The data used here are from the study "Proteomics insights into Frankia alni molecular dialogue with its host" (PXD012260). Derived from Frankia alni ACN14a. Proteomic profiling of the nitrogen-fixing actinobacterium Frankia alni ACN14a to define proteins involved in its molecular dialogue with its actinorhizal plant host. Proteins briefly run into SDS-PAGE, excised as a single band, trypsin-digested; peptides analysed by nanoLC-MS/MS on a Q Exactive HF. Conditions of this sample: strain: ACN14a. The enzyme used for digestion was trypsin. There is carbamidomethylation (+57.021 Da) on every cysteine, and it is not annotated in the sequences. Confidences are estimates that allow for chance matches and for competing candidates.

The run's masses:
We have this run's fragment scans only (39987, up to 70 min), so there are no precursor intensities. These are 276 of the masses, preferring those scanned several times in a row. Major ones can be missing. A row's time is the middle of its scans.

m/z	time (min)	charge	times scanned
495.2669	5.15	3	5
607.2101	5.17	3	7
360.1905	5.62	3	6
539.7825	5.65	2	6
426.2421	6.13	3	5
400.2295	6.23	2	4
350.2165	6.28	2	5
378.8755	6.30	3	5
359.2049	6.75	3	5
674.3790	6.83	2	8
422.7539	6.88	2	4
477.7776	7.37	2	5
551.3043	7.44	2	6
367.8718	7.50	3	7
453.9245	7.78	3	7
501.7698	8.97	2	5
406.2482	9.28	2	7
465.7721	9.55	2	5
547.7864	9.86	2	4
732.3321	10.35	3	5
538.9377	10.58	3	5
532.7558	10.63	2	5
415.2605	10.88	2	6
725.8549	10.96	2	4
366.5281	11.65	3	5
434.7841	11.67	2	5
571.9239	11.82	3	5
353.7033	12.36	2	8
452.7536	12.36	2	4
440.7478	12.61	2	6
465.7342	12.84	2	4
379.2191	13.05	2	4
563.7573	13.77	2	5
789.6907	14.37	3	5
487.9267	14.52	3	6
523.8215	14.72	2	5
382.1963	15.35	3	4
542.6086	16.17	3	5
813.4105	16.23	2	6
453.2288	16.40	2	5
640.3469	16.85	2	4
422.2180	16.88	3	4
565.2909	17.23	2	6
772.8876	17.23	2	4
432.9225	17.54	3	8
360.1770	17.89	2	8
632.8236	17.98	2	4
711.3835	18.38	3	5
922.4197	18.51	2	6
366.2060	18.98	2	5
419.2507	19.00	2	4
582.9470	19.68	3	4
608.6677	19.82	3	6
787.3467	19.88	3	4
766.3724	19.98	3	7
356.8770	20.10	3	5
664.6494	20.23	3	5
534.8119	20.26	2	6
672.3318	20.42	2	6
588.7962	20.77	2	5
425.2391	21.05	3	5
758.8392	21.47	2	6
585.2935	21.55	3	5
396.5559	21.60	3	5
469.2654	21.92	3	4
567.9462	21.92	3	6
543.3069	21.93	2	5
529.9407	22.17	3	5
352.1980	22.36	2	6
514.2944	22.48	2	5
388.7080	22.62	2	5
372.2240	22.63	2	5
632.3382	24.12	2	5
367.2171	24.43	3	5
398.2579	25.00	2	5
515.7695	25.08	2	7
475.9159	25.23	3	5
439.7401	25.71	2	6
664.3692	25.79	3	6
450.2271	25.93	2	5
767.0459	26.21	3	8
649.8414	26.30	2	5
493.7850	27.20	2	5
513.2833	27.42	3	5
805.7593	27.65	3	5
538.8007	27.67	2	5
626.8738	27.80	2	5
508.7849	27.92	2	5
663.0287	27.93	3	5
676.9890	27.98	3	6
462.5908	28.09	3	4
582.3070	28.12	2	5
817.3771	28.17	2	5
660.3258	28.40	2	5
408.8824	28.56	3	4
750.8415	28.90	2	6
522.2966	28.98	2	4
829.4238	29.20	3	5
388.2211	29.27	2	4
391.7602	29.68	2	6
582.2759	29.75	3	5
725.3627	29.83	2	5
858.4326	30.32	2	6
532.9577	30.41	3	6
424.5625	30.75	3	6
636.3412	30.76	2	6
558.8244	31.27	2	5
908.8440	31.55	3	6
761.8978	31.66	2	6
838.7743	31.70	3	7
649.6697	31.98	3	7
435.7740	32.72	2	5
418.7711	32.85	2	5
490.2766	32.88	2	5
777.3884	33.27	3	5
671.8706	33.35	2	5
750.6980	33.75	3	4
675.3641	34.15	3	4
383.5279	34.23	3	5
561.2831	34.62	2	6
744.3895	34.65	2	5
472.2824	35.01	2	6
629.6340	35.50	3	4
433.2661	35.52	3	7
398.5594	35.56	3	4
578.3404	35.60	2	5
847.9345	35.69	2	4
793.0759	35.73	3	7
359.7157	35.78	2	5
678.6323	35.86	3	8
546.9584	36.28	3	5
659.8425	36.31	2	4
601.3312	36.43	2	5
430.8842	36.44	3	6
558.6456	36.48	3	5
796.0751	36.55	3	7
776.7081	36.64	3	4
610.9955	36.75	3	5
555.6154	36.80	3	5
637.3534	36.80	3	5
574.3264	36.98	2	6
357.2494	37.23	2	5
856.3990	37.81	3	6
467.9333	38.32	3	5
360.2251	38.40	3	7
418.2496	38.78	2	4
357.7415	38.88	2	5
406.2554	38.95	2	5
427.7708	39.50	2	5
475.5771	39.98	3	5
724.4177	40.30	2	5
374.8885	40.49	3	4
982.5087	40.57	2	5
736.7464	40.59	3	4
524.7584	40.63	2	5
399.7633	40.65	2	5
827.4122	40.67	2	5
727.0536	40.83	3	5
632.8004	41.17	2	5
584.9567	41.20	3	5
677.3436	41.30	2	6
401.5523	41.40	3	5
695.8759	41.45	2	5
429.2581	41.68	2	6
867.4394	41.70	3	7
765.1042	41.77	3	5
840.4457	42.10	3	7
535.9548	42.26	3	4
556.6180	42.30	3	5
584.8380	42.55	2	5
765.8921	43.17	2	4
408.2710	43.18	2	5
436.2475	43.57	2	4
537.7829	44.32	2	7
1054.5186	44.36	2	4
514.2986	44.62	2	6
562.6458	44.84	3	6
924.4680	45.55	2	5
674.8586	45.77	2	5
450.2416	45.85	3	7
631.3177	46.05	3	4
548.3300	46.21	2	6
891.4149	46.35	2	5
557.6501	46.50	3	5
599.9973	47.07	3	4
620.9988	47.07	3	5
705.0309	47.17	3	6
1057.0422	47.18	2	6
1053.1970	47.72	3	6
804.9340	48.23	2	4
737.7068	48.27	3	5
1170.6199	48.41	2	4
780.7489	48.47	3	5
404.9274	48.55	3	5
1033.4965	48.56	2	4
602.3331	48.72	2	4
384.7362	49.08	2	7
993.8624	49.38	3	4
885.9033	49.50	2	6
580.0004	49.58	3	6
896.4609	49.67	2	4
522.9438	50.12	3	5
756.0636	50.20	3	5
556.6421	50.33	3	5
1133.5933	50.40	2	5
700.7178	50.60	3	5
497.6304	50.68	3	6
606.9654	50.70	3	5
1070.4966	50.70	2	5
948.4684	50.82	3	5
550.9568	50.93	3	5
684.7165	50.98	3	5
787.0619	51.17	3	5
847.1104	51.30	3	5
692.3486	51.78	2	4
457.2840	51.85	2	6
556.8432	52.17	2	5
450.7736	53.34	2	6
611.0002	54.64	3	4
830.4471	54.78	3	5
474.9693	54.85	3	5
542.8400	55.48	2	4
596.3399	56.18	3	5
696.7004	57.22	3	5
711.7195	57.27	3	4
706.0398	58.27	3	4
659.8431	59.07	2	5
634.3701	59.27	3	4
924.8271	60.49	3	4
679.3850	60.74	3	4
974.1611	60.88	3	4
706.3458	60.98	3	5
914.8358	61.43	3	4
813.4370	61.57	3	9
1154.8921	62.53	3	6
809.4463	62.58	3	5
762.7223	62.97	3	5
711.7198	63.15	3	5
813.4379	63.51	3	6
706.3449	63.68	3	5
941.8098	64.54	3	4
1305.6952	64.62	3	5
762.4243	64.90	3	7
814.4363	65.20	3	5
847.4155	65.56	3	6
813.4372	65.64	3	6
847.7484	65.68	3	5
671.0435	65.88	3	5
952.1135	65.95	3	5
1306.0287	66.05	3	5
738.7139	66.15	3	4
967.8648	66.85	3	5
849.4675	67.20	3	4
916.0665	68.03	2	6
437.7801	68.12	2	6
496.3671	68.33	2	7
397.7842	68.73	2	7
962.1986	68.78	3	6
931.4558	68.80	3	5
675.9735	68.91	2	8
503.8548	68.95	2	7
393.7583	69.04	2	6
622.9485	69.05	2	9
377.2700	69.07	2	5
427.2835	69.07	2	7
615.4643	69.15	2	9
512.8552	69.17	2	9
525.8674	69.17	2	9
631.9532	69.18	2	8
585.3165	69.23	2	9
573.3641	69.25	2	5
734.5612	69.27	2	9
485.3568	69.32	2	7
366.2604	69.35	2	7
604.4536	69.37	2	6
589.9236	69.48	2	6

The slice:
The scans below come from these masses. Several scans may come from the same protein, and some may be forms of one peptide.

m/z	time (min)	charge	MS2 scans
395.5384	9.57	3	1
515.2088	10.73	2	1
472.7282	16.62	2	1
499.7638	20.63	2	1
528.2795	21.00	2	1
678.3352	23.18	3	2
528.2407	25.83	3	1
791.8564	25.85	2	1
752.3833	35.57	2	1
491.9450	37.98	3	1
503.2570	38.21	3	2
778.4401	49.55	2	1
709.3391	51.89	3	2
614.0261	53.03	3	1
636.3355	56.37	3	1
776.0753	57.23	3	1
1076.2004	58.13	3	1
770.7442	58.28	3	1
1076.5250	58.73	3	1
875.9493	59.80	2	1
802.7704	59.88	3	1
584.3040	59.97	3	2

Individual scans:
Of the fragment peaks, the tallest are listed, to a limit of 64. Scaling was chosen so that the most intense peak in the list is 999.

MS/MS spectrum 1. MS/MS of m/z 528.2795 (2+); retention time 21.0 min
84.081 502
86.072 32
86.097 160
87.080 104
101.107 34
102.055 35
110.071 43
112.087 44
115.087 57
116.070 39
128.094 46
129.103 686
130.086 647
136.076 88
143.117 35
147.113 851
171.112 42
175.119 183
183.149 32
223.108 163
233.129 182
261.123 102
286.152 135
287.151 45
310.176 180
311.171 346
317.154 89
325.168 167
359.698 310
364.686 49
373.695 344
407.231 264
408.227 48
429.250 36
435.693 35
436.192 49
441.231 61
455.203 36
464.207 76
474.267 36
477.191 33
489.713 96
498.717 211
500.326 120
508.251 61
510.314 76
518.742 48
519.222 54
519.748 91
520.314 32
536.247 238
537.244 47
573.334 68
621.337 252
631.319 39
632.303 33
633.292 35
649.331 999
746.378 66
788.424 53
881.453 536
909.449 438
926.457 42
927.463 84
Peaks accounted for: 147.11 -> y1 +K; 310.18 -> y2 +Y; 407.23 -> y3 +P; 520.31 -> y4 +L; 536.25 -> b4; 649.33 -> b5 +L; 325.17 -> b5++; 746.38 -> b6 +P; 373.70 -> b6++; 909.45 -> b7 +Y; 129.10 -> y1-H2O; 130.09 -> y1-NH3; 788.42 -> y6-NH3; 519.22 -> b4-NH3; 631.32 -> b5-H2O; 632.30 -> b5-NH3; 364.69 -> b6-H2O++; 223.11 -> a2; 508.25 -> a4; 621.34 -> a5; 881.45 -> a7; 233.13 -> internal PY-CO; 261.12 -> internal PY; 286.15 -> internal RE; 84.08 -> imm. K-NH3; 86.10 -> imm. L/I; 101.11 -> imm. K; 102.06 -> imm. E; 112.09 -> imm. R-NH3; 136.08 -> imm. Y
Candidate: SYRELPYK
Estimated confidence: firm
Next best: none in contention
Protein: Threonine--tRNA ligase (thrS, Q0RTX6)

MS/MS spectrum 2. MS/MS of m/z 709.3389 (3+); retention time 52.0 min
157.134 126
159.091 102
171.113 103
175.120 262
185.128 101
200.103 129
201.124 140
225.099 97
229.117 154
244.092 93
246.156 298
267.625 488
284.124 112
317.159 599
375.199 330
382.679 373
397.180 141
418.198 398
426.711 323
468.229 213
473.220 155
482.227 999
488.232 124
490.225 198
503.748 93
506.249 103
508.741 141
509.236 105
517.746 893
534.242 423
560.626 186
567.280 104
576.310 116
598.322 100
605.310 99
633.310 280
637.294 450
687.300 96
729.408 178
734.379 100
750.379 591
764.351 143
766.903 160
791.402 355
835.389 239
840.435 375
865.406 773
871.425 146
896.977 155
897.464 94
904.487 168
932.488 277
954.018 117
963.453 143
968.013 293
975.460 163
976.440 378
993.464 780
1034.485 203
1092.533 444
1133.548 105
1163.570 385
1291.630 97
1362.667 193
Peaks accounted for: 175.12 -> y1 +R; 246.16 -> y2 +A; 375.20 -> y3 +E; 490.23 -> y4 +D; 637.29 -> y5 +F; 750.38 -> y6 +L; 865.41 -> y7 +D; 993.46 -> y8 +Q; 1092.53 -> y9 +V; 1163.57 -> y10 +A; 1291.63 -> y11 +Q; 1362.67 -> y12 +A; 225.10 -> b2 +HS; 397.18 -> b4 +TA; 534.24 -> b5 +H; 267.63 -> b5++; 633.31 -> b6 +V; 317.16 -> b6++; 764.35 -> b7 +M; 382.68 -> b7++; 835.39 -> b8 +A; 418.20 -> b8++; 963.45 -> b9 +Q; 482.23 -> b9++; 1034.49 -> b10 +A; 517.75 -> b10++; 1133.55 -> b11 +V; 567.28 -> b11++; 975.46 -> y8-H2O; 488.23 -> y8-H2O++; 473.22 -> b9-H2O++; 508.74 -> b10-H2O++; 509.24 -> b10-NH3++; 506.25 -> a5; 171.11 -> internal AV; 200.10 -> internal AQ; 201.12 -> internal DL-CO; 229.12 -> internal DL; 244.09 -> internal QD
Candidate: HSTAHVMAQAVQDLFDEAR
Estimated confidence: firm
Next best: none in contention
Protein: Threonine--tRNA ligase (thrS, Q0RTX6)

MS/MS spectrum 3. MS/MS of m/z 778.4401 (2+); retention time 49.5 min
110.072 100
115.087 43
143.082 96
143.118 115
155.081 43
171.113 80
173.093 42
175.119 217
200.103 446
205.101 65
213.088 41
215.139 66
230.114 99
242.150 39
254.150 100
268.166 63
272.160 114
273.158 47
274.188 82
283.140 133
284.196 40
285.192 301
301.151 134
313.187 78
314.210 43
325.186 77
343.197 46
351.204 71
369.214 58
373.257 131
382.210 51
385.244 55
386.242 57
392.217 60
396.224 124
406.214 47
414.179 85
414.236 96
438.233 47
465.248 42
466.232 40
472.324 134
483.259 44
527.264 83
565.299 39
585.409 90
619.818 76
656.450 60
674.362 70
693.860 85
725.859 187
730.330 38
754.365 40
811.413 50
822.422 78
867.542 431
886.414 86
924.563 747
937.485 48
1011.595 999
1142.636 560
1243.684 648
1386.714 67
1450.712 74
Peaks accounted for: 175.12 -> y1 +R; 274.19 -> y2 +V; 373.26 -> y3 +V; 472.32 -> y4 +V; 585.41 -> y5 +I; 656.45 -> y6 +A; 867.54 -> y8 +PN; 924.56 -> y9 +G; 1011.60 -> y10 +S; 1142.64 -> y11 +M; 1243.68 -> y12 +T; 143.08 -> b2 +AA; 200.10 -> b3 +G; 313.19 -> b4 +L; 414.24 -> b5 +T; 396.22 -> b5-H2O; 527.26 -> b6-H2O; 115.09 -> a2; 285.19 -> a4; 386.24 -> a5; 143.12 -> internal GL-CO; 155.08 -> internal GP; 171.11 -> internal GL; 215.14 -> internal LT; 242.15 -> internal AGL; 254.15 -> internal GLT-H2O; 272.16 -> internal GLT; 283.14 -> internal PNA; 284.20 -> internal AIV; 343.20 -> internal AGLT
Candidate: AAGLTMSGPNAIVVVR
Estimated confidence: good
Next best: none in contention
Protein: Threonine--tRNA ligase (thrS, Q0RTX6)

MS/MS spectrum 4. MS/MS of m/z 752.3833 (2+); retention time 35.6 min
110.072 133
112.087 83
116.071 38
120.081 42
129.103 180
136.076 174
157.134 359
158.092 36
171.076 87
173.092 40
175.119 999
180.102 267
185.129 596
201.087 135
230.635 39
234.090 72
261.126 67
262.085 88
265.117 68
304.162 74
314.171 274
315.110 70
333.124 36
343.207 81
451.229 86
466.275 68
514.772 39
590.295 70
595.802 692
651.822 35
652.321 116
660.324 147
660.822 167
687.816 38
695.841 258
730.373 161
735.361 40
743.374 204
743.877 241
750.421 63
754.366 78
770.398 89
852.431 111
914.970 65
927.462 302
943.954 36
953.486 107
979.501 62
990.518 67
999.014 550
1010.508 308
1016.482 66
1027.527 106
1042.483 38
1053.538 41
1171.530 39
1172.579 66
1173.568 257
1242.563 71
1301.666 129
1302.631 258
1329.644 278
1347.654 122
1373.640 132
Peaks accounted for: 175.12 -> y1 +R; 304.16 -> y2 +E; 451.23 -> y3 +F; 770.40 -> y5 +YR; 1027.53 -> y8 +GTV; 595.80 -> y9++ +Y; 660.32 -> y10++ +E; 695.84 -> y11++ +A; 185.13 -> b2 +IA; 314.17 -> b3 +E; 1053.54 -> b9; 1329.64 -> b11 +FE; 158.09 -> y1-NH3; 852.43 -> y6-NH3; 953.49 -> y7-NH3; 1010.51 -> y8-NH3; 1172.58 -> y9-H2O; 1173.57 -> y9-NH3; 1373.64 -> y11-NH3; 157.13 -> a2; 743.37 -> precursor-H2O++; 743.88 -> precursor-NH3++; 173.09 -> internal AE-CO; 201.09 -> internal AE; 112.09 -> imm. R-NH3; 120.08 -> imm. F; 136.08 -> imm. Y; 660.82 -> y10++ iso1
Candidate: IAEYGTVYRFER
Estimated confidence: firm
Next best: none in contention
Protein: Threonine--tRNA ligase (thrS, Q0RTX6)
Probable co-eluting peptide: CTAEDPELYSYR/2 at m/z 752.32, with 262.09 -> b2; 333.12 -> b3; 927.46 -> y7; 1042.48 -> y8; 1171.53 -> y9; 1242.56 -> y10

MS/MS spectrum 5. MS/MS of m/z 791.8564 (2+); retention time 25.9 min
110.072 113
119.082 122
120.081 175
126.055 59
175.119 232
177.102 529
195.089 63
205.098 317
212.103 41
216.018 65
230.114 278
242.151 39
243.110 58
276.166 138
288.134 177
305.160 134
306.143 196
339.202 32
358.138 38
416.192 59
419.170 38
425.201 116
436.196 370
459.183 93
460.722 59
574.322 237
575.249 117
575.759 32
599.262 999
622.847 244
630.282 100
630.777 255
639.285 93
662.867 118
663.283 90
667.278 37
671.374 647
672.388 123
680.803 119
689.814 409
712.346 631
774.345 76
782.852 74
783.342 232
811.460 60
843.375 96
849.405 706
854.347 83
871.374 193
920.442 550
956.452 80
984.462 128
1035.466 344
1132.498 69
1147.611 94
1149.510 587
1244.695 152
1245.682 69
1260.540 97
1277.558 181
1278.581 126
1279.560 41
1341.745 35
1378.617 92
Peaks accounted for: 175.12 -> y1 +R; 276.17 -> y2 +T; 436.20 -> y3 +C; 599.26 -> y4 +Y; 712.35 -> y5 +I; 849.41 -> y6 +H; 425.20 -> y6++; 920.44 -> y7 +A; 460.72 -> y7++; 1035.47 -> y8 +D; 1149.51 -> y9 +N; 575.25 -> y9++; 1277.56 -> y10 +Q; 639.29 -> y10++; 1378.62 -> y11 +T; 689.81 -> y11++; 205.10 -> b2 +GF; 306.14 -> b3 +T; 663.28 -> b6 +QND; 871.37 -> b8 +AH; 984.46 -> b9 +I; 419.17 -> y3-NH3; 1132.50 -> y9-NH3; 1260.54 -> y10-NH3; 630.28 -> y10-H2O++; 630.78 -> y10-NH3++; 680.80 -> y11-H2O++; 288.13 -> b3-H2O; 416.19 -> b4-H2O; 854.35 -> b8-NH3; 177.10 -> a2; 843.38 -> a8; 956.45 -> a9; 782.85 -> precursor-H2O++; 783.34 -> precursor-NH3++; 212.10 -> internal TQ-H2O; 230.11 -> internal TQ; 243.11 -> internal QN; 358.14 -> internal QND; 459.18 -> internal TQND; 110.07 -> imm. H; 120.08 -> imm. F
Candidate: GFTQNDAHIYCTR
Estimated confidence: firm
Next best: none in contention
Protein: Threonine--tRNA ligase (thrS, Q0RTX6)

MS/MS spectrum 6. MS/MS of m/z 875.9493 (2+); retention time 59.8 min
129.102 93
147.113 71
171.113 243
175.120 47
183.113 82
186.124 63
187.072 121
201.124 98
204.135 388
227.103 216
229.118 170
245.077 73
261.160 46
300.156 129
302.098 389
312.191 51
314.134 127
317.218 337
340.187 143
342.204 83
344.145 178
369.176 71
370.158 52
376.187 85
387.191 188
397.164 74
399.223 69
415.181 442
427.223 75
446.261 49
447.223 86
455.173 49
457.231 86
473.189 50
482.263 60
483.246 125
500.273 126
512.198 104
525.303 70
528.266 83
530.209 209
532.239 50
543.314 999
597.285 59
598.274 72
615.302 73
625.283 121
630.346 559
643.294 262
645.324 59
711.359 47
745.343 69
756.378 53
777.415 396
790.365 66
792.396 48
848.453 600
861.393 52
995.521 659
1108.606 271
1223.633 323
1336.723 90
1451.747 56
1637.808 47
Peaks accounted for: 147.11 -> y1 +K; 204.14 -> y2 +G; 317.22 -> y3 +I; 446.26 -> y4 +E; 543.31 -> y5 +P; 630.35 -> y6 +S; 777.42 -> y7 +F; 848.45 -> y8 +A; 995.52 -> y9 +F; 1108.61 -> y10 +L; 1223.63 -> y11 +D; 1336.72 -> y12 +L; 1451.75 -> y13 +D; 1637.81 -> y15 +GE; 171.11 -> b2 +IG; 300.16 -> b3 +E; 415.18 -> b4 +D; 528.27 -> b5 +L; 643.29 -> b6 +D; 756.38 -> b7 +L; 129.10 -> y1-H2O; 186.12 -> y2-H2O; 525.30 -> y5-H2O; 625.28 -> b6-H2O; 387.19 -> a4; 500.27 -> a5; 615.30 -> a6; 187.07 -> internal GE; 201.12 -> internal DL-CO; 227.10 -> internal PE; 229.12 -> internal DL; 245.08 -> internal ED; 261.16 -> internal LF; 302.10 -> internal GED; 314.13 -> internal SPE; 340.19 -> internal PEI; 342.20 -> internal LDL; 344.15 -> internal DLD; 376.19 -> internal DLF; 427.22 -> internal SPEI; 447.22 -> internal DLFA; 457.23 -> internal DLDL; 473.19 -> internal EDLD
Candidate: IGEDLDLFAFSPEIGK
Estimated confidence: firm
Next best: none in contention
Protein: Threonine--tRNA ligase (thrS, Q0RTX6)

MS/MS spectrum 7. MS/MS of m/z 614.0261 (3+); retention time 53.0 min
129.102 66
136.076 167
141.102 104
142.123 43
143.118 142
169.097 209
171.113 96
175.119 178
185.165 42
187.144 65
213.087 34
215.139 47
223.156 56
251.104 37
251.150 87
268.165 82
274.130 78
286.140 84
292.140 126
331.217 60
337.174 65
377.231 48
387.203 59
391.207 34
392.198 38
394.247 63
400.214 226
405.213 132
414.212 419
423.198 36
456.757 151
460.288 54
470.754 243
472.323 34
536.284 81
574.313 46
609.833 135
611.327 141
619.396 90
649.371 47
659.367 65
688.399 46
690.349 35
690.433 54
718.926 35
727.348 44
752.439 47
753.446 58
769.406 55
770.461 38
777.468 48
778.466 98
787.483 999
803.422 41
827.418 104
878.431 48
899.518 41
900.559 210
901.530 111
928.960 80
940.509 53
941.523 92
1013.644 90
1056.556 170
Peaks accounted for: 175.12 -> y1 +R; 472.32 -> y4 +ALL; 619.40 -> y5 +F; 690.43 -> y6 +A; 787.48 -> y7 +P; 394.25 -> y7++; 900.56 -> y8 +I; 1013.64 -> y9 +L; 292.14 -> b3 +GPH; 690.35 -> b7; 827.42 -> b8 +H; 414.21 -> b8++; 940.51 -> b9 +L; 470.75 -> b9++; 770.46 -> y7-NH3; 274.13 -> b3-H2O; 405.21 -> b8-H2O++; 141.10 -> internal PA-CO; 169.10 -> internal PA; 223.16 -> internal HL-CO; 251.15 -> internal HL; 286.14 -> internal PST; 387.20 -> internal PAFA; 423.20 -> internal PSTH; 536.28 -> internal PSTHL; 649.37 -> internal PSTHLI
Candidate: GPHLPSTHLIPAFALLR
Estimated confidence: firm
Next best: none in contention
Protein: Threonine--tRNA ligase (thrS, Q0RTX6)

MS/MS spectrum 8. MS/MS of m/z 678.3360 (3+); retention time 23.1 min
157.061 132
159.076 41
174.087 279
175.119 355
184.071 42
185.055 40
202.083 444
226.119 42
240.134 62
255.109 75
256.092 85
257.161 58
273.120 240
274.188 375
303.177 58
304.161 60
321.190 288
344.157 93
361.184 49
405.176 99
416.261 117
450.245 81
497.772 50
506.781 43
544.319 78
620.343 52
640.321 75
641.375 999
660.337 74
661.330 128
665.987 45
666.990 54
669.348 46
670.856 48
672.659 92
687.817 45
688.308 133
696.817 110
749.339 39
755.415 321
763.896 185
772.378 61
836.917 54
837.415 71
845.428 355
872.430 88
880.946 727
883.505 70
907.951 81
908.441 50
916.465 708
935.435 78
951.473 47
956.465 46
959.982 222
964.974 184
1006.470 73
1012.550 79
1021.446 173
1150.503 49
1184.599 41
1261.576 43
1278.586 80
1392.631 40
Peaks accounted for: 175.12 -> y1 +R; 303.18 -> y2 +Q; 416.26 -> y3 +L; 544.32 -> y4 +Q; 641.38 -> y5 +P; 321.19 -> y5++; 755.42 -> y6 +N; 883.51 -> y7 +K; 1012.55 -> y8 +E; 506.78 -> y8++; 1184.60 -> y10 +GD; 670.86 -> y11++ +R; 763.90 -> y12++ +W; 845.43 -> y13++ +Y; 880.95 -> y14++ +A; 916.47 -> y15++ +A; 959.98 -> y16++ +S; 640.32 -> y16+++; 202.08 -> b2 +NS; 273.12 -> b3 +A; 344.16 -> b4 +A; 1021.45 -> b9; 1278.59 -> b11 +EK; 1392.63 -> b12 +N; 696.82 -> b12++; 497.77 -> y8-H2O++; 836.92 -> y13-NH3++; 872.43 -> y14-NH3++; 907.95 -> y15-NH3++; 951.47 -> y16-NH3++; 184.07 -> b2-H2O; 185.06 -> b2-NH3; 255.11 -> b3-H2O; 256.09 -> b3-NH3; 687.82 -> b12-H2O++; 688.31 -> b12-NH3++; 174.09 -> a2; 672.66 -> precursor-NH3+++; 159.08 -> internal SA; 226.12 -> internal PQ; 837.42 -> y13-NH3++ iso1
Candidate: NSAAYWRGDEKNPQLQR
Estimated confidence: firm
Next best: none in contention
Protein: Threonine--tRNA ligase (thrS, Q0RTX6)

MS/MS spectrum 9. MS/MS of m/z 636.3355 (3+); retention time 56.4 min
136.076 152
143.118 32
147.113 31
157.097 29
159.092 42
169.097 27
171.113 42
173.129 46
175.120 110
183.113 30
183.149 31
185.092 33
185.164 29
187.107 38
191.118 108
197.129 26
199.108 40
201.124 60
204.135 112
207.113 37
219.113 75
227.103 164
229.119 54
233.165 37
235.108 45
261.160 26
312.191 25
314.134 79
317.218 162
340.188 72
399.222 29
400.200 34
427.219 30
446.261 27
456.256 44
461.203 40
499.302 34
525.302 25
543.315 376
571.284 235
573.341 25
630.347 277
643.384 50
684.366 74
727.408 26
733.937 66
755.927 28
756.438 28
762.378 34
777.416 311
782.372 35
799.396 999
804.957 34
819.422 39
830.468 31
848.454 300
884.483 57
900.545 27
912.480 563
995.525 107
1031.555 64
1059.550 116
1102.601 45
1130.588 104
Relative to scan 6, this peptide measures about 156.10 Da heavier. Shared peaks include scan 6's y2, y3, y4, y5, y6, y7, y8 and y9. Moved by the same mass: scan 6's b3 to 456.26 (b4 here), b4 to 571.28 (b5 here), b5 to 684.37 (b6 here), b6 to 799.40 (b7 here), b7 to 912.48 (b8 here).
Peaks accounted for: 147.11 -> y1 +K; 204.14 -> y2 +G; 317.22 -> y3 +I; 446.26 -> y4 +E; 543.32 -> y5 +P; 630.35 -> y6 +S; 777.42 -> y7 +F; 848.45 -> y8 +A; 995.53 -> y9 +F; 456.26 -> b4; 571.28 -> b5 +D; 684.37 -> b6 +L; 799.40 -> b7 +D; 400.20 -> b7++; 912.48 -> b8 +L; 1059.55 -> b9 +F; 1130.59 -> b10 +A; 187.11 -> y2-NH3; 525.30 -> y5-H2O; 782.37 -> b7-NH3; 884.48 -> a8; 1031.56 -> a9; 143.12 -> internal IG-CO; 157.10 -> internal SP-CO; 171.11 -> internal IG; 185.09 -> internal SP; 191.12 -> internal FA-CO; 199.11 -> internal PE-CO; 201.12 -> internal DL-CO; 207.11 -> internal FS-CO; 219.11 -> internal FA; 227.10 -> internal PE; 229.12 -> internal DL; 233.17 -> internal LF-CO; 235.11 -> internal FS; 261.16 -> internal LF; 314.13 -> internal SPE; 340.19 -> internal PEI; 427.22 -> internal SPEI; 461.20 -> internal FSPE
Candidate: RIGEDLDLFAFSPEIGK
Estimated confidence: firm
Next best: none in contention
Protein: Threonine--tRNA ligase (thrS, Q0RTX6)

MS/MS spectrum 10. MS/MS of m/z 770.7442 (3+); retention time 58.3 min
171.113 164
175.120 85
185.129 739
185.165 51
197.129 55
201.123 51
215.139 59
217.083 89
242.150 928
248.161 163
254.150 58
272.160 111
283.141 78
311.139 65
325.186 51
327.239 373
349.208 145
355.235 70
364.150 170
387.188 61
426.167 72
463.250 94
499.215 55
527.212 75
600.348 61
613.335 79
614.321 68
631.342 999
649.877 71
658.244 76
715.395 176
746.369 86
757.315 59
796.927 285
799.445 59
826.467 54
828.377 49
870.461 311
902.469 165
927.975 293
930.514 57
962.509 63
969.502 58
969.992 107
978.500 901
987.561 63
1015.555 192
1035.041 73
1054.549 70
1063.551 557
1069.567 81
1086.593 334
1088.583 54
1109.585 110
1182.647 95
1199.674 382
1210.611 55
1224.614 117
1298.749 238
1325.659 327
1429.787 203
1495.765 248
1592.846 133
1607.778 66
Peaks accounted for: 248.16 -> y2 +TK; 349.21 -> y3 +T; 463.25 -> y4 +N; 631.34 -> y6 +PA; 746.37 -> y7 +D; 902.47 -> y8 +R; 1015.56 -> y9 +L; 1086.59 -> y10 +A; 1199.67 -> y11 +L; 1298.75 -> y12 +V; 649.88 -> y12++; 1429.79 -> y13 +M; 715.40 -> y13++; 1592.85 -> y14 +Y; 796.93 -> y14++; 870.46 -> y15++ +F; 927.98 -> y16++ +D; 978.50 -> y17++ +T; 1035.04 -> y18++ +I; 1063.55 -> y19++ +G; 185.13 -> b2 +AL; 242.15 -> b3 +G; 355.24 -> b4 +I; 613.34 -> y6-H2O; 614.32 -> y6-NH3; 1069.57 -> y10-NH3; 1182.65 -> y11-NH3; 969.50 -> y17-H2O++; 969.99 -> y17-NH3++; 1054.55 -> y19-H2O++; 327.24 -> a4; 171.11 -> internal LG; 197.13 -> internal IT-H2O; 215.14 -> internal IT; 217.08 -> internal TD; 254.15 -> internal GIT-H2O; 272.16 -> internal GIT; 283.14 -> internal PAN; 311.14 -> internal FY; 364.15 -> internal TDF; 387.19 -> internal GITD; 426.17 -> internal DFY; 527.21 -> internal TDFY
Candidate: ALGITDFYMVLALRDPANTTK
Estimated confidence: firm
Next best: none in contention
Protein: Threonine--tRNA ligase (thrS, Q0RTX6)

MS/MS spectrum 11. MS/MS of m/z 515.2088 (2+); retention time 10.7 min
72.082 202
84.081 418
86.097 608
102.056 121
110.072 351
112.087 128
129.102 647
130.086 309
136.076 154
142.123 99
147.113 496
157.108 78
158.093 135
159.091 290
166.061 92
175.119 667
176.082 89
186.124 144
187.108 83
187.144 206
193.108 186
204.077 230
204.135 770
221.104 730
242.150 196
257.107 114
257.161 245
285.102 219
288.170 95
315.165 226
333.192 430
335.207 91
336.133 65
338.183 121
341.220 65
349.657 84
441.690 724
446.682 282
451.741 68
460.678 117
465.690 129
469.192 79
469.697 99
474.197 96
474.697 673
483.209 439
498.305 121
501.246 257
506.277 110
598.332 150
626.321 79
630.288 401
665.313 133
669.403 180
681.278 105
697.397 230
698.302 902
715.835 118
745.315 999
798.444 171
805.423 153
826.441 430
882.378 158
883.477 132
Peaks accounted for: 175.12 -> y1 +R; 338.18 -> y2 +Y; 501.25 -> y3 +Y; 630.29 -> y4 +E; 745.32 -> y5 +D; 882.38 -> y6 +H; 441.69 -> y6++; 285.10 -> b2 +M[Oxidation]H; 157.11 -> y1-H2O; 158.09 -> y1-NH3; 221.10 -> b2-CH4SO; 336.13 -> b3-CH4SO; 257.11 -> a2; 483.21 -> precursor-CH4SO++; 102.06 -> imm. E; 110.07 -> imm. H; 112.09 -> imm. R-NH3; 136.08 -> imm. Y
Candidate: M[Oxidation]HDEYYR
Estimated confidence: firm
Next best: none in contention
Protein: Threonine--tRNA ligase (thrS, Q0RTX6)

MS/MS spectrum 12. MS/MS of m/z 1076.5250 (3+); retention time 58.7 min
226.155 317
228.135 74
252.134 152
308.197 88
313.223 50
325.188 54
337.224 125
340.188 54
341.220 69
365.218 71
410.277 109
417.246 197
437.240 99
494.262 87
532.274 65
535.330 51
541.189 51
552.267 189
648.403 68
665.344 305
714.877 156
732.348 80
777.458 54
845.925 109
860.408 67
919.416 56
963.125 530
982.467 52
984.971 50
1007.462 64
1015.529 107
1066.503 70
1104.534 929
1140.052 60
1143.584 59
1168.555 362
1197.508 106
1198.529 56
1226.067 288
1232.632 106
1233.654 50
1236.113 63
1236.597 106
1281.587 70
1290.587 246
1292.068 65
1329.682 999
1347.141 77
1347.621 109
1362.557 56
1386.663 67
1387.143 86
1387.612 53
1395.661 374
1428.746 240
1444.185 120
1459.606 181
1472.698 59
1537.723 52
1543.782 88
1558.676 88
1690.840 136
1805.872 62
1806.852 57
Peaks accounted for: 417.25 -> y3 +LER; 532.27 -> y4 +D; 732.35 -> y6 +AE; 860.41 -> y7 +Q; 1007.46 -> y8 +F; 1104.53 -> y9 +P; 1232.63 -> y10 +K; 1329.68 -> y11 +P; 665.34 -> y11++; 1428.75 -> y12 +V; 714.88 -> y12++; 1543.78 -> y13 +D; 1690.84 -> y14 +F; 845.93 -> y14++; 1805.87 -> y15 +D; 984.97 -> y16++ +Y; 1066.50 -> y17++ +Y; 1140.05 -> y18++ +F; 1168.56 -> y19++ +G; 1226.07 -> y20++ +N[Deamidated]; 1290.59 -> y21++ +E; 1347.14 -> y22++ +I; 1395.66 -> y23++ +P; 1444.19 -> y24++ +P; 1472.70 -> y25++ +G; 341.22 -> b4; 535.33 -> b6 +PP; 648.40 -> b7 +I; 777.46 -> b8 +E; 1537.72 -> b14; 1281.59 -> y21-H2O++; 1386.66 -> y23-H2O++; 1387.14 -> y23-NH3++; 313.22 -> a4; 226.16 -> internal PK; 228.14 -> internal GIG; 252.13 -> internal GPP; 308.20 -> internal PPI; 325.19 -> internal GIGP; 340.19 -> internal PIE; 365.22 -> internal IGPP; 437.24 -> internal PPIE; 552.27 -> internal PPIEN[Deamidated]
Candidate: LGIGPPIEN[Deamidated]GFYYDFDVPKPFQAEDLER
Estimated confidence: firm
Next best: none in contention
Protein: Threonine--tRNA ligase (thrS, Q0RTX6)

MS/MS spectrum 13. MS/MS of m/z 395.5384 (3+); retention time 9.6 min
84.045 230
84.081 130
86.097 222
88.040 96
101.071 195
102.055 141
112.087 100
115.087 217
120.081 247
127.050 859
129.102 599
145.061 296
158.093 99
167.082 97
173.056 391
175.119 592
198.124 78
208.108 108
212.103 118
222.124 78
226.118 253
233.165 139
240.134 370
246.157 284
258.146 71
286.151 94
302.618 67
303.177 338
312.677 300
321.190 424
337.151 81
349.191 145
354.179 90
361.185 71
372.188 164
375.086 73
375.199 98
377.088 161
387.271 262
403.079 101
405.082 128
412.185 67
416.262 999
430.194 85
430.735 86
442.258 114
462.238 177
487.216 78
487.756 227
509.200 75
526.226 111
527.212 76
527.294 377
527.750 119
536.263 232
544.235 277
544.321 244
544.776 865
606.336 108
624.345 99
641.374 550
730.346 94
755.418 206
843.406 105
Compared with scan 8, the neutral mass is about 848.39 Da lighter. The peaks in common include scan 8's y1, y2, y3, y4, y5, y5++ and y6. Moved by the same mass: scan 8's b9 to 173.06 (b2 here), b11 to 430.19 (b4 here), b12 to 544.24 (b5 here).
Peaks accounted for: 175.12 -> y1 +R; 303.18 -> y2 +Q; 416.26 -> y3 +L; 544.32 -> y4 +Q; 641.37 -> y5 +P; 321.19 -> y5++; 755.42 -> y6 +N; 442.26 -> y7++ +K; 173.06 -> b2 +GD; 430.19 -> b4 +EK; 544.24 -> b5 +N; 158.09 -> y1-NH3; 286.15 -> y2-NH3; 527.29 -> y4-NH3; 624.35 -> y5-NH3; 312.68 -> y5-NH3++; 412.19 -> b4-H2O; 526.23 -> b5-H2O; 527.21 -> b5-NH3; 145.06 -> a2; 198.12 -> internal PQ-CO; 212.10 -> internal NP; 226.12 -> internal PQ; 240.13 -> internal EK-H2O; 258.15 -> internal EK; 354.18 -> internal EKN-H2O; 372.19 -> internal EKN; 487.22 -> internal DEKN; 84.05 -> imm. E-H2O; 84.08 -> imm. K-NH3; 86.10 -> imm. L/I; 88.04 -> imm. D; 101.07 -> imm. Q; 102.06 -> imm. E; 112.09 -> imm. R-NH3
Candidate: GDEKNPQLQR
Estimated confidence: firm
Next best: none in contention
Protein: Threonine--tRNA ligase (thrS, Q0RTX6)

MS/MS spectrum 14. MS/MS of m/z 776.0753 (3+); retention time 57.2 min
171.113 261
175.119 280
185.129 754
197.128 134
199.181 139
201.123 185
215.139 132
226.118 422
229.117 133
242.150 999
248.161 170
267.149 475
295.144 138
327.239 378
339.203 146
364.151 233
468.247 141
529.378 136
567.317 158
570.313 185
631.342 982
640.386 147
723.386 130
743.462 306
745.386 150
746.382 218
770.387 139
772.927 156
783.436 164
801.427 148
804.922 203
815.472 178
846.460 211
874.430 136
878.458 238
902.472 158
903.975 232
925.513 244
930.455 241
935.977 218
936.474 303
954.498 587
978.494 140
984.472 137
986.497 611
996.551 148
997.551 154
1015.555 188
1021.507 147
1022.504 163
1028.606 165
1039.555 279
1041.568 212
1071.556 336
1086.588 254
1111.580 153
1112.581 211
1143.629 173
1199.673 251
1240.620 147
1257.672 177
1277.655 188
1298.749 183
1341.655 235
Relative to scan 10, this peptide measures about 15.99 Da heavier. Recurring here: scan 10's b3, y2, y6, y8, y9, y10, y11 and y12. Moved by the same mass, divided by the ion's charge: scan 10's y13++ to 723.39, y14++ to 804.92, y15++ to 878.46, y16++ to 935.98, y17++ to 986.50.
Peaks accounted for: 248.16 -> y2 +TK; 631.34 -> y6; 902.47 -> y8 +RD; 1015.56 -> y9 +L; 1086.59 -> y10 +A; 1199.67 -> y11 +L; 1298.75 -> y12 +V; 723.39 -> y13++ +M[Oxidation]; 804.92 -> y14++ +Y; 878.46 -> y15++ +F; 935.98 -> y16++ +D; 986.50 -> y17++ +T; 1071.56 -> y19++ +GI; 185.13 -> b2 +AL; 242.15 -> b3 +G; 1240.62 -> b11; 997.55 -> y9-H2O; 772.93 -> y14-CH4SO++; 846.46 -> y15-CH4SO++; 903.98 -> y16-CH4SO++; 954.50 -> y17-CH4SO++; 1039.56 -> y19-CH4SO++; 171.11 -> internal LG; 197.13 -> internal IT-H2O; 215.14 -> internal IT; 364.15 -> internal TDF; 936.47 -> y16++ iso1
Candidate: ALGITDFYM[Oxidation]VLALRDPANTTK
Estimated confidence: firm
Next best: none in contention
Protein: Threonine--tRNA ligase (thrS, Q0RTX6)

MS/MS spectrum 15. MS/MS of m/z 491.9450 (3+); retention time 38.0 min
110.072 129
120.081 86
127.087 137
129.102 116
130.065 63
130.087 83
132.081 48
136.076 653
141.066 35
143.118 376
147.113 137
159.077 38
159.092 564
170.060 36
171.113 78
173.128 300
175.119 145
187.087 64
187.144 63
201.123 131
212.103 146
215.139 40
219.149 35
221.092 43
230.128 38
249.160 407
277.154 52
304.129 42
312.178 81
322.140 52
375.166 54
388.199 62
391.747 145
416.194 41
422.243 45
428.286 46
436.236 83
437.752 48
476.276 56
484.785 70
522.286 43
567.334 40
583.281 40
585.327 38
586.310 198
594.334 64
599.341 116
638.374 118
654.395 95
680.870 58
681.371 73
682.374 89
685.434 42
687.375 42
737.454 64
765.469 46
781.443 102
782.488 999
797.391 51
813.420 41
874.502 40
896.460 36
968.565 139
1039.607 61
Peaks accounted for: 147.11 -> y1 +K; 428.29 -> y4 +PAL; 685.43 -> y6 +TR; 782.49 -> y7 +P; 391.75 -> y7++; 968.57 -> y8 +W; 484.79 -> y8++; 1039.61 -> y9 +A; 599.34 -> y11++ +GT; 680.87 -> y12++ +Y; 277.15 -> b2 +IY; 129.10 -> y1-H2O; 130.09 -> y1-NH3; 476.28 -> y8-NH3++; 249.16 -> a2; 141.07 -> internal GT-H2O; 159.08 -> internal GT; 221.09 -> internal YG; 304.13 -> internal YGT-H2O; 322.14 -> internal YGT; 416.19 -> internal GTAW; 136.08 -> imm. Y; 159.09 -> imm. W; 681.37 -> y12++ iso1
Candidate: IYGTAWPTRPALK
Estimated confidence: firm
Next best: none in contention
Protein: Threonine--tRNA ligase (thrS, Q0RTX6)

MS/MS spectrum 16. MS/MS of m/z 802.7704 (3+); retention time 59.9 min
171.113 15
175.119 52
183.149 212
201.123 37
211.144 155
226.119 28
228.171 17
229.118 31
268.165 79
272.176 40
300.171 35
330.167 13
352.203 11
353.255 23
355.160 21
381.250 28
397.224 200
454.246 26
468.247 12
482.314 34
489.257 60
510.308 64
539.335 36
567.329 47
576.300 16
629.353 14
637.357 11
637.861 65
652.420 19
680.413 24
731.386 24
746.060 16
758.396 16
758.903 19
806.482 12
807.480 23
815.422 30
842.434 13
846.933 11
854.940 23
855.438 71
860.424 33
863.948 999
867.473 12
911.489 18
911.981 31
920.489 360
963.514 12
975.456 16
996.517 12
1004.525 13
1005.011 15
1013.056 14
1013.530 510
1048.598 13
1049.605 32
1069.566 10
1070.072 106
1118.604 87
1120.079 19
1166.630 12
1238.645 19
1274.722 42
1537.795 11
Peaks accounted for: 175.12 -> y1 +R; 489.26 -> y4 +GWA; 731.39 -> y6 +LE; 860.42 -> y7 +E; 975.46 -> y8 +D; 758.40 -> y13++; 815.42 -> y14++ +N; 863.95 -> y15++ +P; 920.49 -> y16++ +L; 1013.53 -> y17++ +W; 1070.07 -> y18++ +L; 1118.60 -> y19++ +P; 171.11 -> b2 +GL; 268.17 -> b3 +P; 381.25 -> b4 +L; 567.33 -> b5 +W; 680.41 -> b6 +L; 854.94 -> y15-H2O++; 855.44 -> y15-NH3++; 911.49 -> y16-H2O++; 911.98 -> y16-NH3++; 1004.53 -> y17-H2O++; 1005.01 -> y17-NH3++; 1166.63 -> y20-NH3++; 353.26 -> a4; 539.34 -> a5; 652.42 -> a6; 183.15 -> internal LP-CO; 211.14 -> internal LP; 272.18 -> internal LW-CO; 300.17 -> internal LW; 397.22 -> internal PLW; 510.31 -> internal LPLW; 758.90 -> y13++ iso1
Candidate: GLPLWLPNGTIIRDELEGWAR
Estimated confidence: firm
Next best: none in contention
Protein: Threonine--tRNA ligase (thrS, Q0RTX6)

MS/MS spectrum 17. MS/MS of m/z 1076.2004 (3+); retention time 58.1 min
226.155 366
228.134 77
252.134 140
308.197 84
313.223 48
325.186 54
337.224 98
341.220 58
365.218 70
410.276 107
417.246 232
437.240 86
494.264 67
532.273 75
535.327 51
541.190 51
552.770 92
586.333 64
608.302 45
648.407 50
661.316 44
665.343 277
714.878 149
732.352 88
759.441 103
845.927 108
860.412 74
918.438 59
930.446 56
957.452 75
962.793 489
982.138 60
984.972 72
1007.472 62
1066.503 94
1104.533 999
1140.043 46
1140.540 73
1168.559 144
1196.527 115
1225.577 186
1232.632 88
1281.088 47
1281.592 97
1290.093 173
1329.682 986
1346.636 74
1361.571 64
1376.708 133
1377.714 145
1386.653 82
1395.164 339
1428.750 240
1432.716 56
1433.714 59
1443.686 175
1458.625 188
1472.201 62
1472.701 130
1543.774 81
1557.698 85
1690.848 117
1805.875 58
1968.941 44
Relative to scan 12, this peptide measures about 0.97 Da lighter. Shared peaks include that scan's y13, y14, y14++, y15, y16++, y17++, y18++ and y19++. Shifted by that mass, divided by the ion's charge: scan 12's y20++ to 1225.58, y21++ to 1290.09, y22++ to 1346.64, y23++ to 1395.16, y24++ to 1443.69.
Peaks accounted for: 417.25 -> y3 +LER; 532.27 -> y4 +D; 661.32 -> y5 +E; 732.35 -> y6 +A; 860.41 -> y7 +Q; 1007.47 -> y8 +F; 1104.53 -> y9 +P; 552.77 -> y9++; 1232.63 -> y10 +K; 1329.68 -> y11 +P; 665.34 -> y11++; 1428.75 -> y12 +V; 714.88 -> y12++; 1543.77 -> y13 +D; 1690.85 -> y14 +F; 845.93 -> y14++; 1805.88 -> y15 +D; 1968.94 -> y16 +Y; 984.97 -> y16++; 1066.50 -> y17++ +Y; 1140.04 -> y18++ +F; 1168.56 -> y19++ +G; 1225.58 -> y20++ +N; 1290.09 -> y21++ +E; 1346.64 -> y22++ +I; 1395.16 -> y23++ +P; 1443.69 -> y24++ +P; 1472.20 -> y25++ +G; 341.22 -> b4; 535.33 -> b6 +PP; 648.41 -> b7 +I; 608.30 -> y10-NH3++; 1281.09 -> y21-H2O++; 1386.65 -> y23-NH3++; 759.44 -> b8-H2O; 313.22 -> a4; 226.16 -> internal PK; 228.13 -> internal GIG; 252.13 -> internal GPP; 308.20 -> internal PPI; 325.19 -> internal GIGP; 365.22 -> internal IGPP; 437.24 -> internal PPIE; 541.19 -> internal YDFD; 1140.54 -> y18++ iso1; 1281.59 -> y21-H2O++ iso1; 1472.70 -> y25++ iso1
Candidate: LGIGPPIENGFYYDFDVPKPFQAEDLER
Estimated confidence: firm
Next best: none in contention
Protein: Threonine--tRNA ligase (thrS, Q0RTX6)

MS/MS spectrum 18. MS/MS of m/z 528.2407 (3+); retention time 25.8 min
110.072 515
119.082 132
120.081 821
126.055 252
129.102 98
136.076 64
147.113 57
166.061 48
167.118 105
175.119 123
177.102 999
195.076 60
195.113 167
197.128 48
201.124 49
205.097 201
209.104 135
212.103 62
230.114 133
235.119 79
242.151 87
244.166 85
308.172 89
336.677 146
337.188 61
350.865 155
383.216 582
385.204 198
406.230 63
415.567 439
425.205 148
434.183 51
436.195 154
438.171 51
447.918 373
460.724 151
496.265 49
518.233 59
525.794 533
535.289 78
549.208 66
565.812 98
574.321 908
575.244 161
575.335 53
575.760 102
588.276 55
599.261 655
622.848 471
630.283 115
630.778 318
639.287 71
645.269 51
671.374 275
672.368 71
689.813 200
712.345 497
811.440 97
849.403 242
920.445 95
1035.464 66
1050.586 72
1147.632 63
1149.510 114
The same neutral mass as scan 5, in a different charge state and at about the same time. The peaks in common include scan 5's y6, y6++, y7, y7++, y8, y9, y10++ and y11++.
Peaks accounted for: 175.12 -> y1 +R; 436.20 -> y3 +CT; 599.26 -> y4 +Y; 712.35 -> y5 +I; 849.40 -> y6 +H; 425.21 -> y6++; 920.45 -> y7 +A; 460.72 -> y7++; 1035.46 -> y8 +D; 518.23 -> y8++; 1149.51 -> y9 +N; 639.29 -> y10++ +Q; 689.81 -> y11++ +T; 205.10 -> b2 +GF; 630.28 -> y10-H2O++; 630.78 -> y10-NH3++; 645.27 -> b6-H2O; 177.10 -> a2; 209.10 -> internal AH; 212.10 -> internal TQ-H2O; 230.11 -> internal TQ; 438.17 -> internal NDAH; 110.07 -> imm. H; 120.08 -> imm. F; 136.08 -> imm. Y
Candidate: GFTQNDAHIYCTR
Estimated confidence: firm
Next best: none in contention
Protein: Threonine--tRNA ligase (thrS, Q0RTX6)

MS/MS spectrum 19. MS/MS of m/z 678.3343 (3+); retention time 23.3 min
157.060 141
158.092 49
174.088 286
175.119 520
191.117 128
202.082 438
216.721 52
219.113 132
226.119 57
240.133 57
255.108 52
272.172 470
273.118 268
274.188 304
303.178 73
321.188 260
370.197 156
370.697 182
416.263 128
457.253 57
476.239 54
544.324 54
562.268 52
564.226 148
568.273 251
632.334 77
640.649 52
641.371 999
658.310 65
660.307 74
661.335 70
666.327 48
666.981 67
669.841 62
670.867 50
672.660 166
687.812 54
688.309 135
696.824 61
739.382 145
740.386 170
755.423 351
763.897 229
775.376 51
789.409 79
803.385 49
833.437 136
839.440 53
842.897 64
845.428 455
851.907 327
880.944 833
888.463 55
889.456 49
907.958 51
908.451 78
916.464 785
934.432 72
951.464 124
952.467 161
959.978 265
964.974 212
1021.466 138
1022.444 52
Same precursor as scan 8 and at about the same time. Shared peaks include scan 8's y5++, y6, y11++, y12++, y13++, y14++, y15++ and y16++.
Peaks accounted for: 175.12 -> y1 +R; 303.18 -> y2 +Q; 416.26 -> y3 +L; 544.32 -> y4 +Q; 641.37 -> y5 +P; 321.19 -> y5++; 755.42 -> y6 +N; 670.87 -> y11++; 763.90 -> y12++ +W; 845.43 -> y13++ +Y; 880.94 -> y14++ +A; 916.46 -> y15++ +A; 959.98 -> y16++ +S; 202.08 -> b2 +NS; 273.12 -> b3 +A; 1021.47 -> b9; 696.82 -> b12++ +EKN; 158.09 -> y1-NH3; 907.96 -> y15-NH3++; 951.46 -> y16-NH3++; 255.11 -> b3-H2O; 687.81 -> b12-H2O++; 688.31 -> b12-NH3++; 174.09 -> a2; 672.66 -> precursor-NH3+++; 226.12 -> internal PQ
Candidate: NSAAYWRGDEKNPQLQR
Estimated confidence: firm
Next best: none in contention
Protein: Threonine--tRNA ligase (thrS, Q0RTX6)

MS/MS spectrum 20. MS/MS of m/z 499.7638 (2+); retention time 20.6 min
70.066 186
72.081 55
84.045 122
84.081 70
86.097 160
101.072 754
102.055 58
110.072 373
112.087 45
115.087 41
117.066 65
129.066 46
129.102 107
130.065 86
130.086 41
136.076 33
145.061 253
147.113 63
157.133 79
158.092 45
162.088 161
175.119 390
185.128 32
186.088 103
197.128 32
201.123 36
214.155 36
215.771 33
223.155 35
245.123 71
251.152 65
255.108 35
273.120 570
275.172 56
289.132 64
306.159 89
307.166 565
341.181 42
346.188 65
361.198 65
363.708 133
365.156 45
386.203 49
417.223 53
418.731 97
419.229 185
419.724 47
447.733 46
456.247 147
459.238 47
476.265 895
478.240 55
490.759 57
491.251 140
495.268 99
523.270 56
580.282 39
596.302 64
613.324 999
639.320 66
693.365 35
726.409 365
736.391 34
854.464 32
Peaks accounted for: 175.12 -> y1 +R; 306.16 -> y2 +M; 476.27 -> y4 +GL; 613.32 -> y5 +H; 307.17 -> y5++; 726.41 -> y6 +L; 363.71 -> y6++; 854.46 -> y7 +Q; 456.25 -> y8++ +G; 145.06 -> b2 +SG; 273.12 -> b3 +Q; 386.20 -> b4 +L; 580.28 -> b6 +HG; 693.37 -> b7 +L; 158.09 -> y1-NH3; 289.13 -> y2-NH3; 459.24 -> y4-NH3; 596.30 -> y5-NH3; 447.73 -> y8-NH3++; 255.11 -> b3-H2O; 117.07 -> a2; 245.12 -> a3; 490.76 -> precursor-H2O++; 491.25 -> precursor-NH3++; 186.09 -> internal GQ; 223.16 -> internal LH-CO; 251.15 -> internal LH; 84.05 -> imm. Q-NH3; 86.10 -> imm. L/I; 101.07 -> imm. Q; 110.07 -> imm. H; 112.09 -> imm. R-NH3
Candidate: SGQLHGLMR
Estimated confidence: firm
Next best: none in contention
Protein: Threonine--tRNA ligase (thrS, Q0RTX6)

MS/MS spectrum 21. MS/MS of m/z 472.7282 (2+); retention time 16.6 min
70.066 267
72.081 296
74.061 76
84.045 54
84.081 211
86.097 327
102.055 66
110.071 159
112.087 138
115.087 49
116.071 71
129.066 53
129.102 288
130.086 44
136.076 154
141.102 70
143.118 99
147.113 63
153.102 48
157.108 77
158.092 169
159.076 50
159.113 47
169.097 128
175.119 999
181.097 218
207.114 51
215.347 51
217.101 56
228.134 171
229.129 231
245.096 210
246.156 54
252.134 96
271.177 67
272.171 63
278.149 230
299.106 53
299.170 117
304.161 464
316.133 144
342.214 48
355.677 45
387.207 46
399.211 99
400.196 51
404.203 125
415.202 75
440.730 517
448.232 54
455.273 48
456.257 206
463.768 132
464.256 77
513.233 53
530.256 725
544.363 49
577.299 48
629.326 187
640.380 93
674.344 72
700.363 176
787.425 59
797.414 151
Peaks accounted for: 175.12 -> y1 +R; 304.16 -> y2 +E; 530.26 -> y4 +PE; 629.33 -> y5 +V; 700.36 -> y6 +A; 797.41 -> y7 +P; 399.21 -> y7++; 245.10 -> b2 +M[Oxidation]P; 316.13 -> b3 +A; 415.20 -> b4 +V; 157.11 -> y1-H2O; 158.09 -> y1-NH3; 513.23 -> y4-NH3; 181.10 -> b2-CH4SO; 252.13 -> b3-CH4SO; 577.30 -> b6-CH4SO; 217.10 -> a2; 387.21 -> a4; 440.73 -> precursor-CH4SO++; 141.10 -> internal PA-CO; 169.10 -> internal PA; 70.07 -> imm. P; 72.08 -> imm. V; 84.05 -> imm. E-H2O; 102.06 -> imm. E; 112.09 -> imm. R-NH3
Candidate: M[Oxidation]PAVPEER
Estimated confidence: firm
Next best: none in contention
Protein: Threonine--tRNA ligase (thrS, Q0RTX6)

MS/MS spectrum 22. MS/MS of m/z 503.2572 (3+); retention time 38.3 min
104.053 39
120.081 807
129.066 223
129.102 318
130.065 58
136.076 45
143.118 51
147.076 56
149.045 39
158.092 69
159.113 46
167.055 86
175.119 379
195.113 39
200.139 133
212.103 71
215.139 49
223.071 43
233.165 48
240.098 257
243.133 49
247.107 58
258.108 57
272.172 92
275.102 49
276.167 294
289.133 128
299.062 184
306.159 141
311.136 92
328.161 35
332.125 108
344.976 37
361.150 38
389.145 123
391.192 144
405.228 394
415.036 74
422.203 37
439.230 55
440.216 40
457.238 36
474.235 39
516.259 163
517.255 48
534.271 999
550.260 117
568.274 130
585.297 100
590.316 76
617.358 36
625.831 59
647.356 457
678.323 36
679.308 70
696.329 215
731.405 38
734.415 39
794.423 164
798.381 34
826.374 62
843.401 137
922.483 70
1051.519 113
Peaks accounted for: 175.12 -> y1 +R; 306.16 -> y2 +M; 405.23 -> y3 +V; 534.27 -> y4 +E; 647.36 -> y5 +L; 794.42 -> y6 +F; 922.48 -> y7 +Q; 1051.52 -> y8 +E; 590.32 -> y9++ +K; 625.83 -> y10++ +A; 258.11 -> b2 +EQ; 457.24 -> b4 +AK; 158.09 -> y1-NH3; 289.13 -> y2-NH3; 516.26 -> y4-H2O; 240.10 -> b2-H2O; 311.14 -> b3-H2O; 439.23 -> b4-H2O; 440.22 -> b4-NH3; 568.27 -> b5-H2O; 696.33 -> b6-H2O; 843.40 -> b7-H2O; 422.20 -> b7-H2O++; 200.14 -> internal AK; 215.14 -> internal LE-CO; 243.13 -> internal LE; 104.05 -> imm. M; 120.08 -> imm. F
Candidate: EQAKEQFLEVMR
Estimated confidence: firm
Next best: none in contention
Protein: Threonine--tRNA ligase (thrS, Q0RTX6)

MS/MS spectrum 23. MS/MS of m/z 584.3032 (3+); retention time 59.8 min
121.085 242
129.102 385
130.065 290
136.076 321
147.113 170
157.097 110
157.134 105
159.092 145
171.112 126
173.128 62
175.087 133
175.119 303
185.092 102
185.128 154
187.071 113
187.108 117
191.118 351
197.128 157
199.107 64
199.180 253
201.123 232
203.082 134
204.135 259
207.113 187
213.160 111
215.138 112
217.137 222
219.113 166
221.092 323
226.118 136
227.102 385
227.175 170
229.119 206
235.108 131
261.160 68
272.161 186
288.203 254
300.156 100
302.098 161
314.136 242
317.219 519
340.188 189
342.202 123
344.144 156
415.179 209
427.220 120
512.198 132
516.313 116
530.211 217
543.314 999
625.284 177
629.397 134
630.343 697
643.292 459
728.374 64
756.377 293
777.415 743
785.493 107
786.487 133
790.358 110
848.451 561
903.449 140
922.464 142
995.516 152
Same neutral mass as scan 6, at another charge and at about the same time. Recurring here: that scan's y1, y2, y3, y5, y6, y7, y8 and y9.
Peaks accounted for: 147.11 -> y1 +K; 204.14 -> y2 +G; 317.22 -> y3 +I; 543.31 -> y5 +PE; 272.16 -> y5++; 630.34 -> y6 +S; 777.42 -> y7 +F; 848.45 -> y8 +A; 995.52 -> y9 +F; 171.11 -> b2 +IG; 300.16 -> b3 +E; 415.18 -> b4 +D; 643.29 -> b6 +LD; 756.38 -> b7 +L; 903.45 -> b8 +F; 129.10 -> y1-H2O; 187.11 -> y2-NH3; 625.28 -> b6-H2O; 157.10 -> internal SP-CO; 185.09 -> internal SP; 187.07 -> internal GE; 191.12 -> internal FA-CO; 199.11 -> internal PE-CO; 201.12 -> internal DL-CO; 207.11 -> internal FS-CO; 219.11 -> internal FA; 227.10 -> internal PE; 229.12 -> internal DL; 235.11 -> internal FS; 261.16 -> internal LF; 302.10 -> internal GED; 340.19 -> internal PEI; 342.20 -> internal LDL; 344.14 -> internal DLD; 427.22 -> internal SPEI
Candidate: IGEDLDLFAFSPEIGK
Estimated confidence: firm
Next best: none in contention
Protein: Threonine--tRNA ligase (thrS, Q0RTX6)
Probable co-eluting peptide: TDPQLPPTLGVLVELR/3 at m/z 583.34, with 175.12 -> y1; 288.20 -> y2; 314.14 -> b3; 516.31 -> y4; 629.40 -> y5; 785.49 -> y7

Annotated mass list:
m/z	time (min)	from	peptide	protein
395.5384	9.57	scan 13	GDEKNPQLQR	thrS
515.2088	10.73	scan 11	M[Oxidation]HDEYYR	thrS
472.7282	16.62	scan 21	M[Oxidation]PAVPEER	thrS
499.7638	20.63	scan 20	SGQLHGLMR	thrS
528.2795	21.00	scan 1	SYRELPYK	thrS
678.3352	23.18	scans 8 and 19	NSAAYWRGDEKNPQLQR	thrS
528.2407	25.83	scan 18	GFTQNDAHIYCTR	thrS
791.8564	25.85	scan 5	GFTQNDAHIYCTR	thrS
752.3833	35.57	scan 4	IAEYGTVYRFER	thrS
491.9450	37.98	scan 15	IYGTAWPTRPALK	thrS
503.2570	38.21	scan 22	EQAKEQFLEVMR	thrS
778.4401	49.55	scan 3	AAGLTMSGPNAIVVVR	thrS
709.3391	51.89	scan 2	HSTAHVMAQAVQDLFDEAR	thrS
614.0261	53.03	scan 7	GPHLPSTHLIPAFALLR	thrS
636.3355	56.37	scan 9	RIGEDLDLFAFSPEIGK	thrS
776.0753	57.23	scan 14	ALGITDFYM[Oxidation]VLALRDPANTTK	thrS
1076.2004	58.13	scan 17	LGIGPPIENGFYYDFDVPKPFQAEDLER	thrS
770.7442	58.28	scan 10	ALGITDFYMVLALRDPANTTK	thrS
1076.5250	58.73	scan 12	LGIGPPIEN[Deamidated]GFYYDFDVPKPFQAEDLER	thrS
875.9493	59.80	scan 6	IGEDLDLFAFSPEIGK	thrS
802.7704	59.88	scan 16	GLPLWLPNGTIIRDELEGWAR	thrS
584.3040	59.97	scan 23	IGEDLDLFAFSPEIGK	thrS

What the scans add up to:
- Scans 1, 2, 3, 4, 5, 6, 7, 8, 9, 10, 11, 12, 13, 14, 15, 16, 17, 18, 19, 20, 21, 22 and 23: 18 peptides of Threonine--tRNA ligase (thrS, Q0RTX6). These scans cover residues 5-12, 27-42, 77-123, 203-249, 265-302, 368-396 and 399-451 of its 682 residues.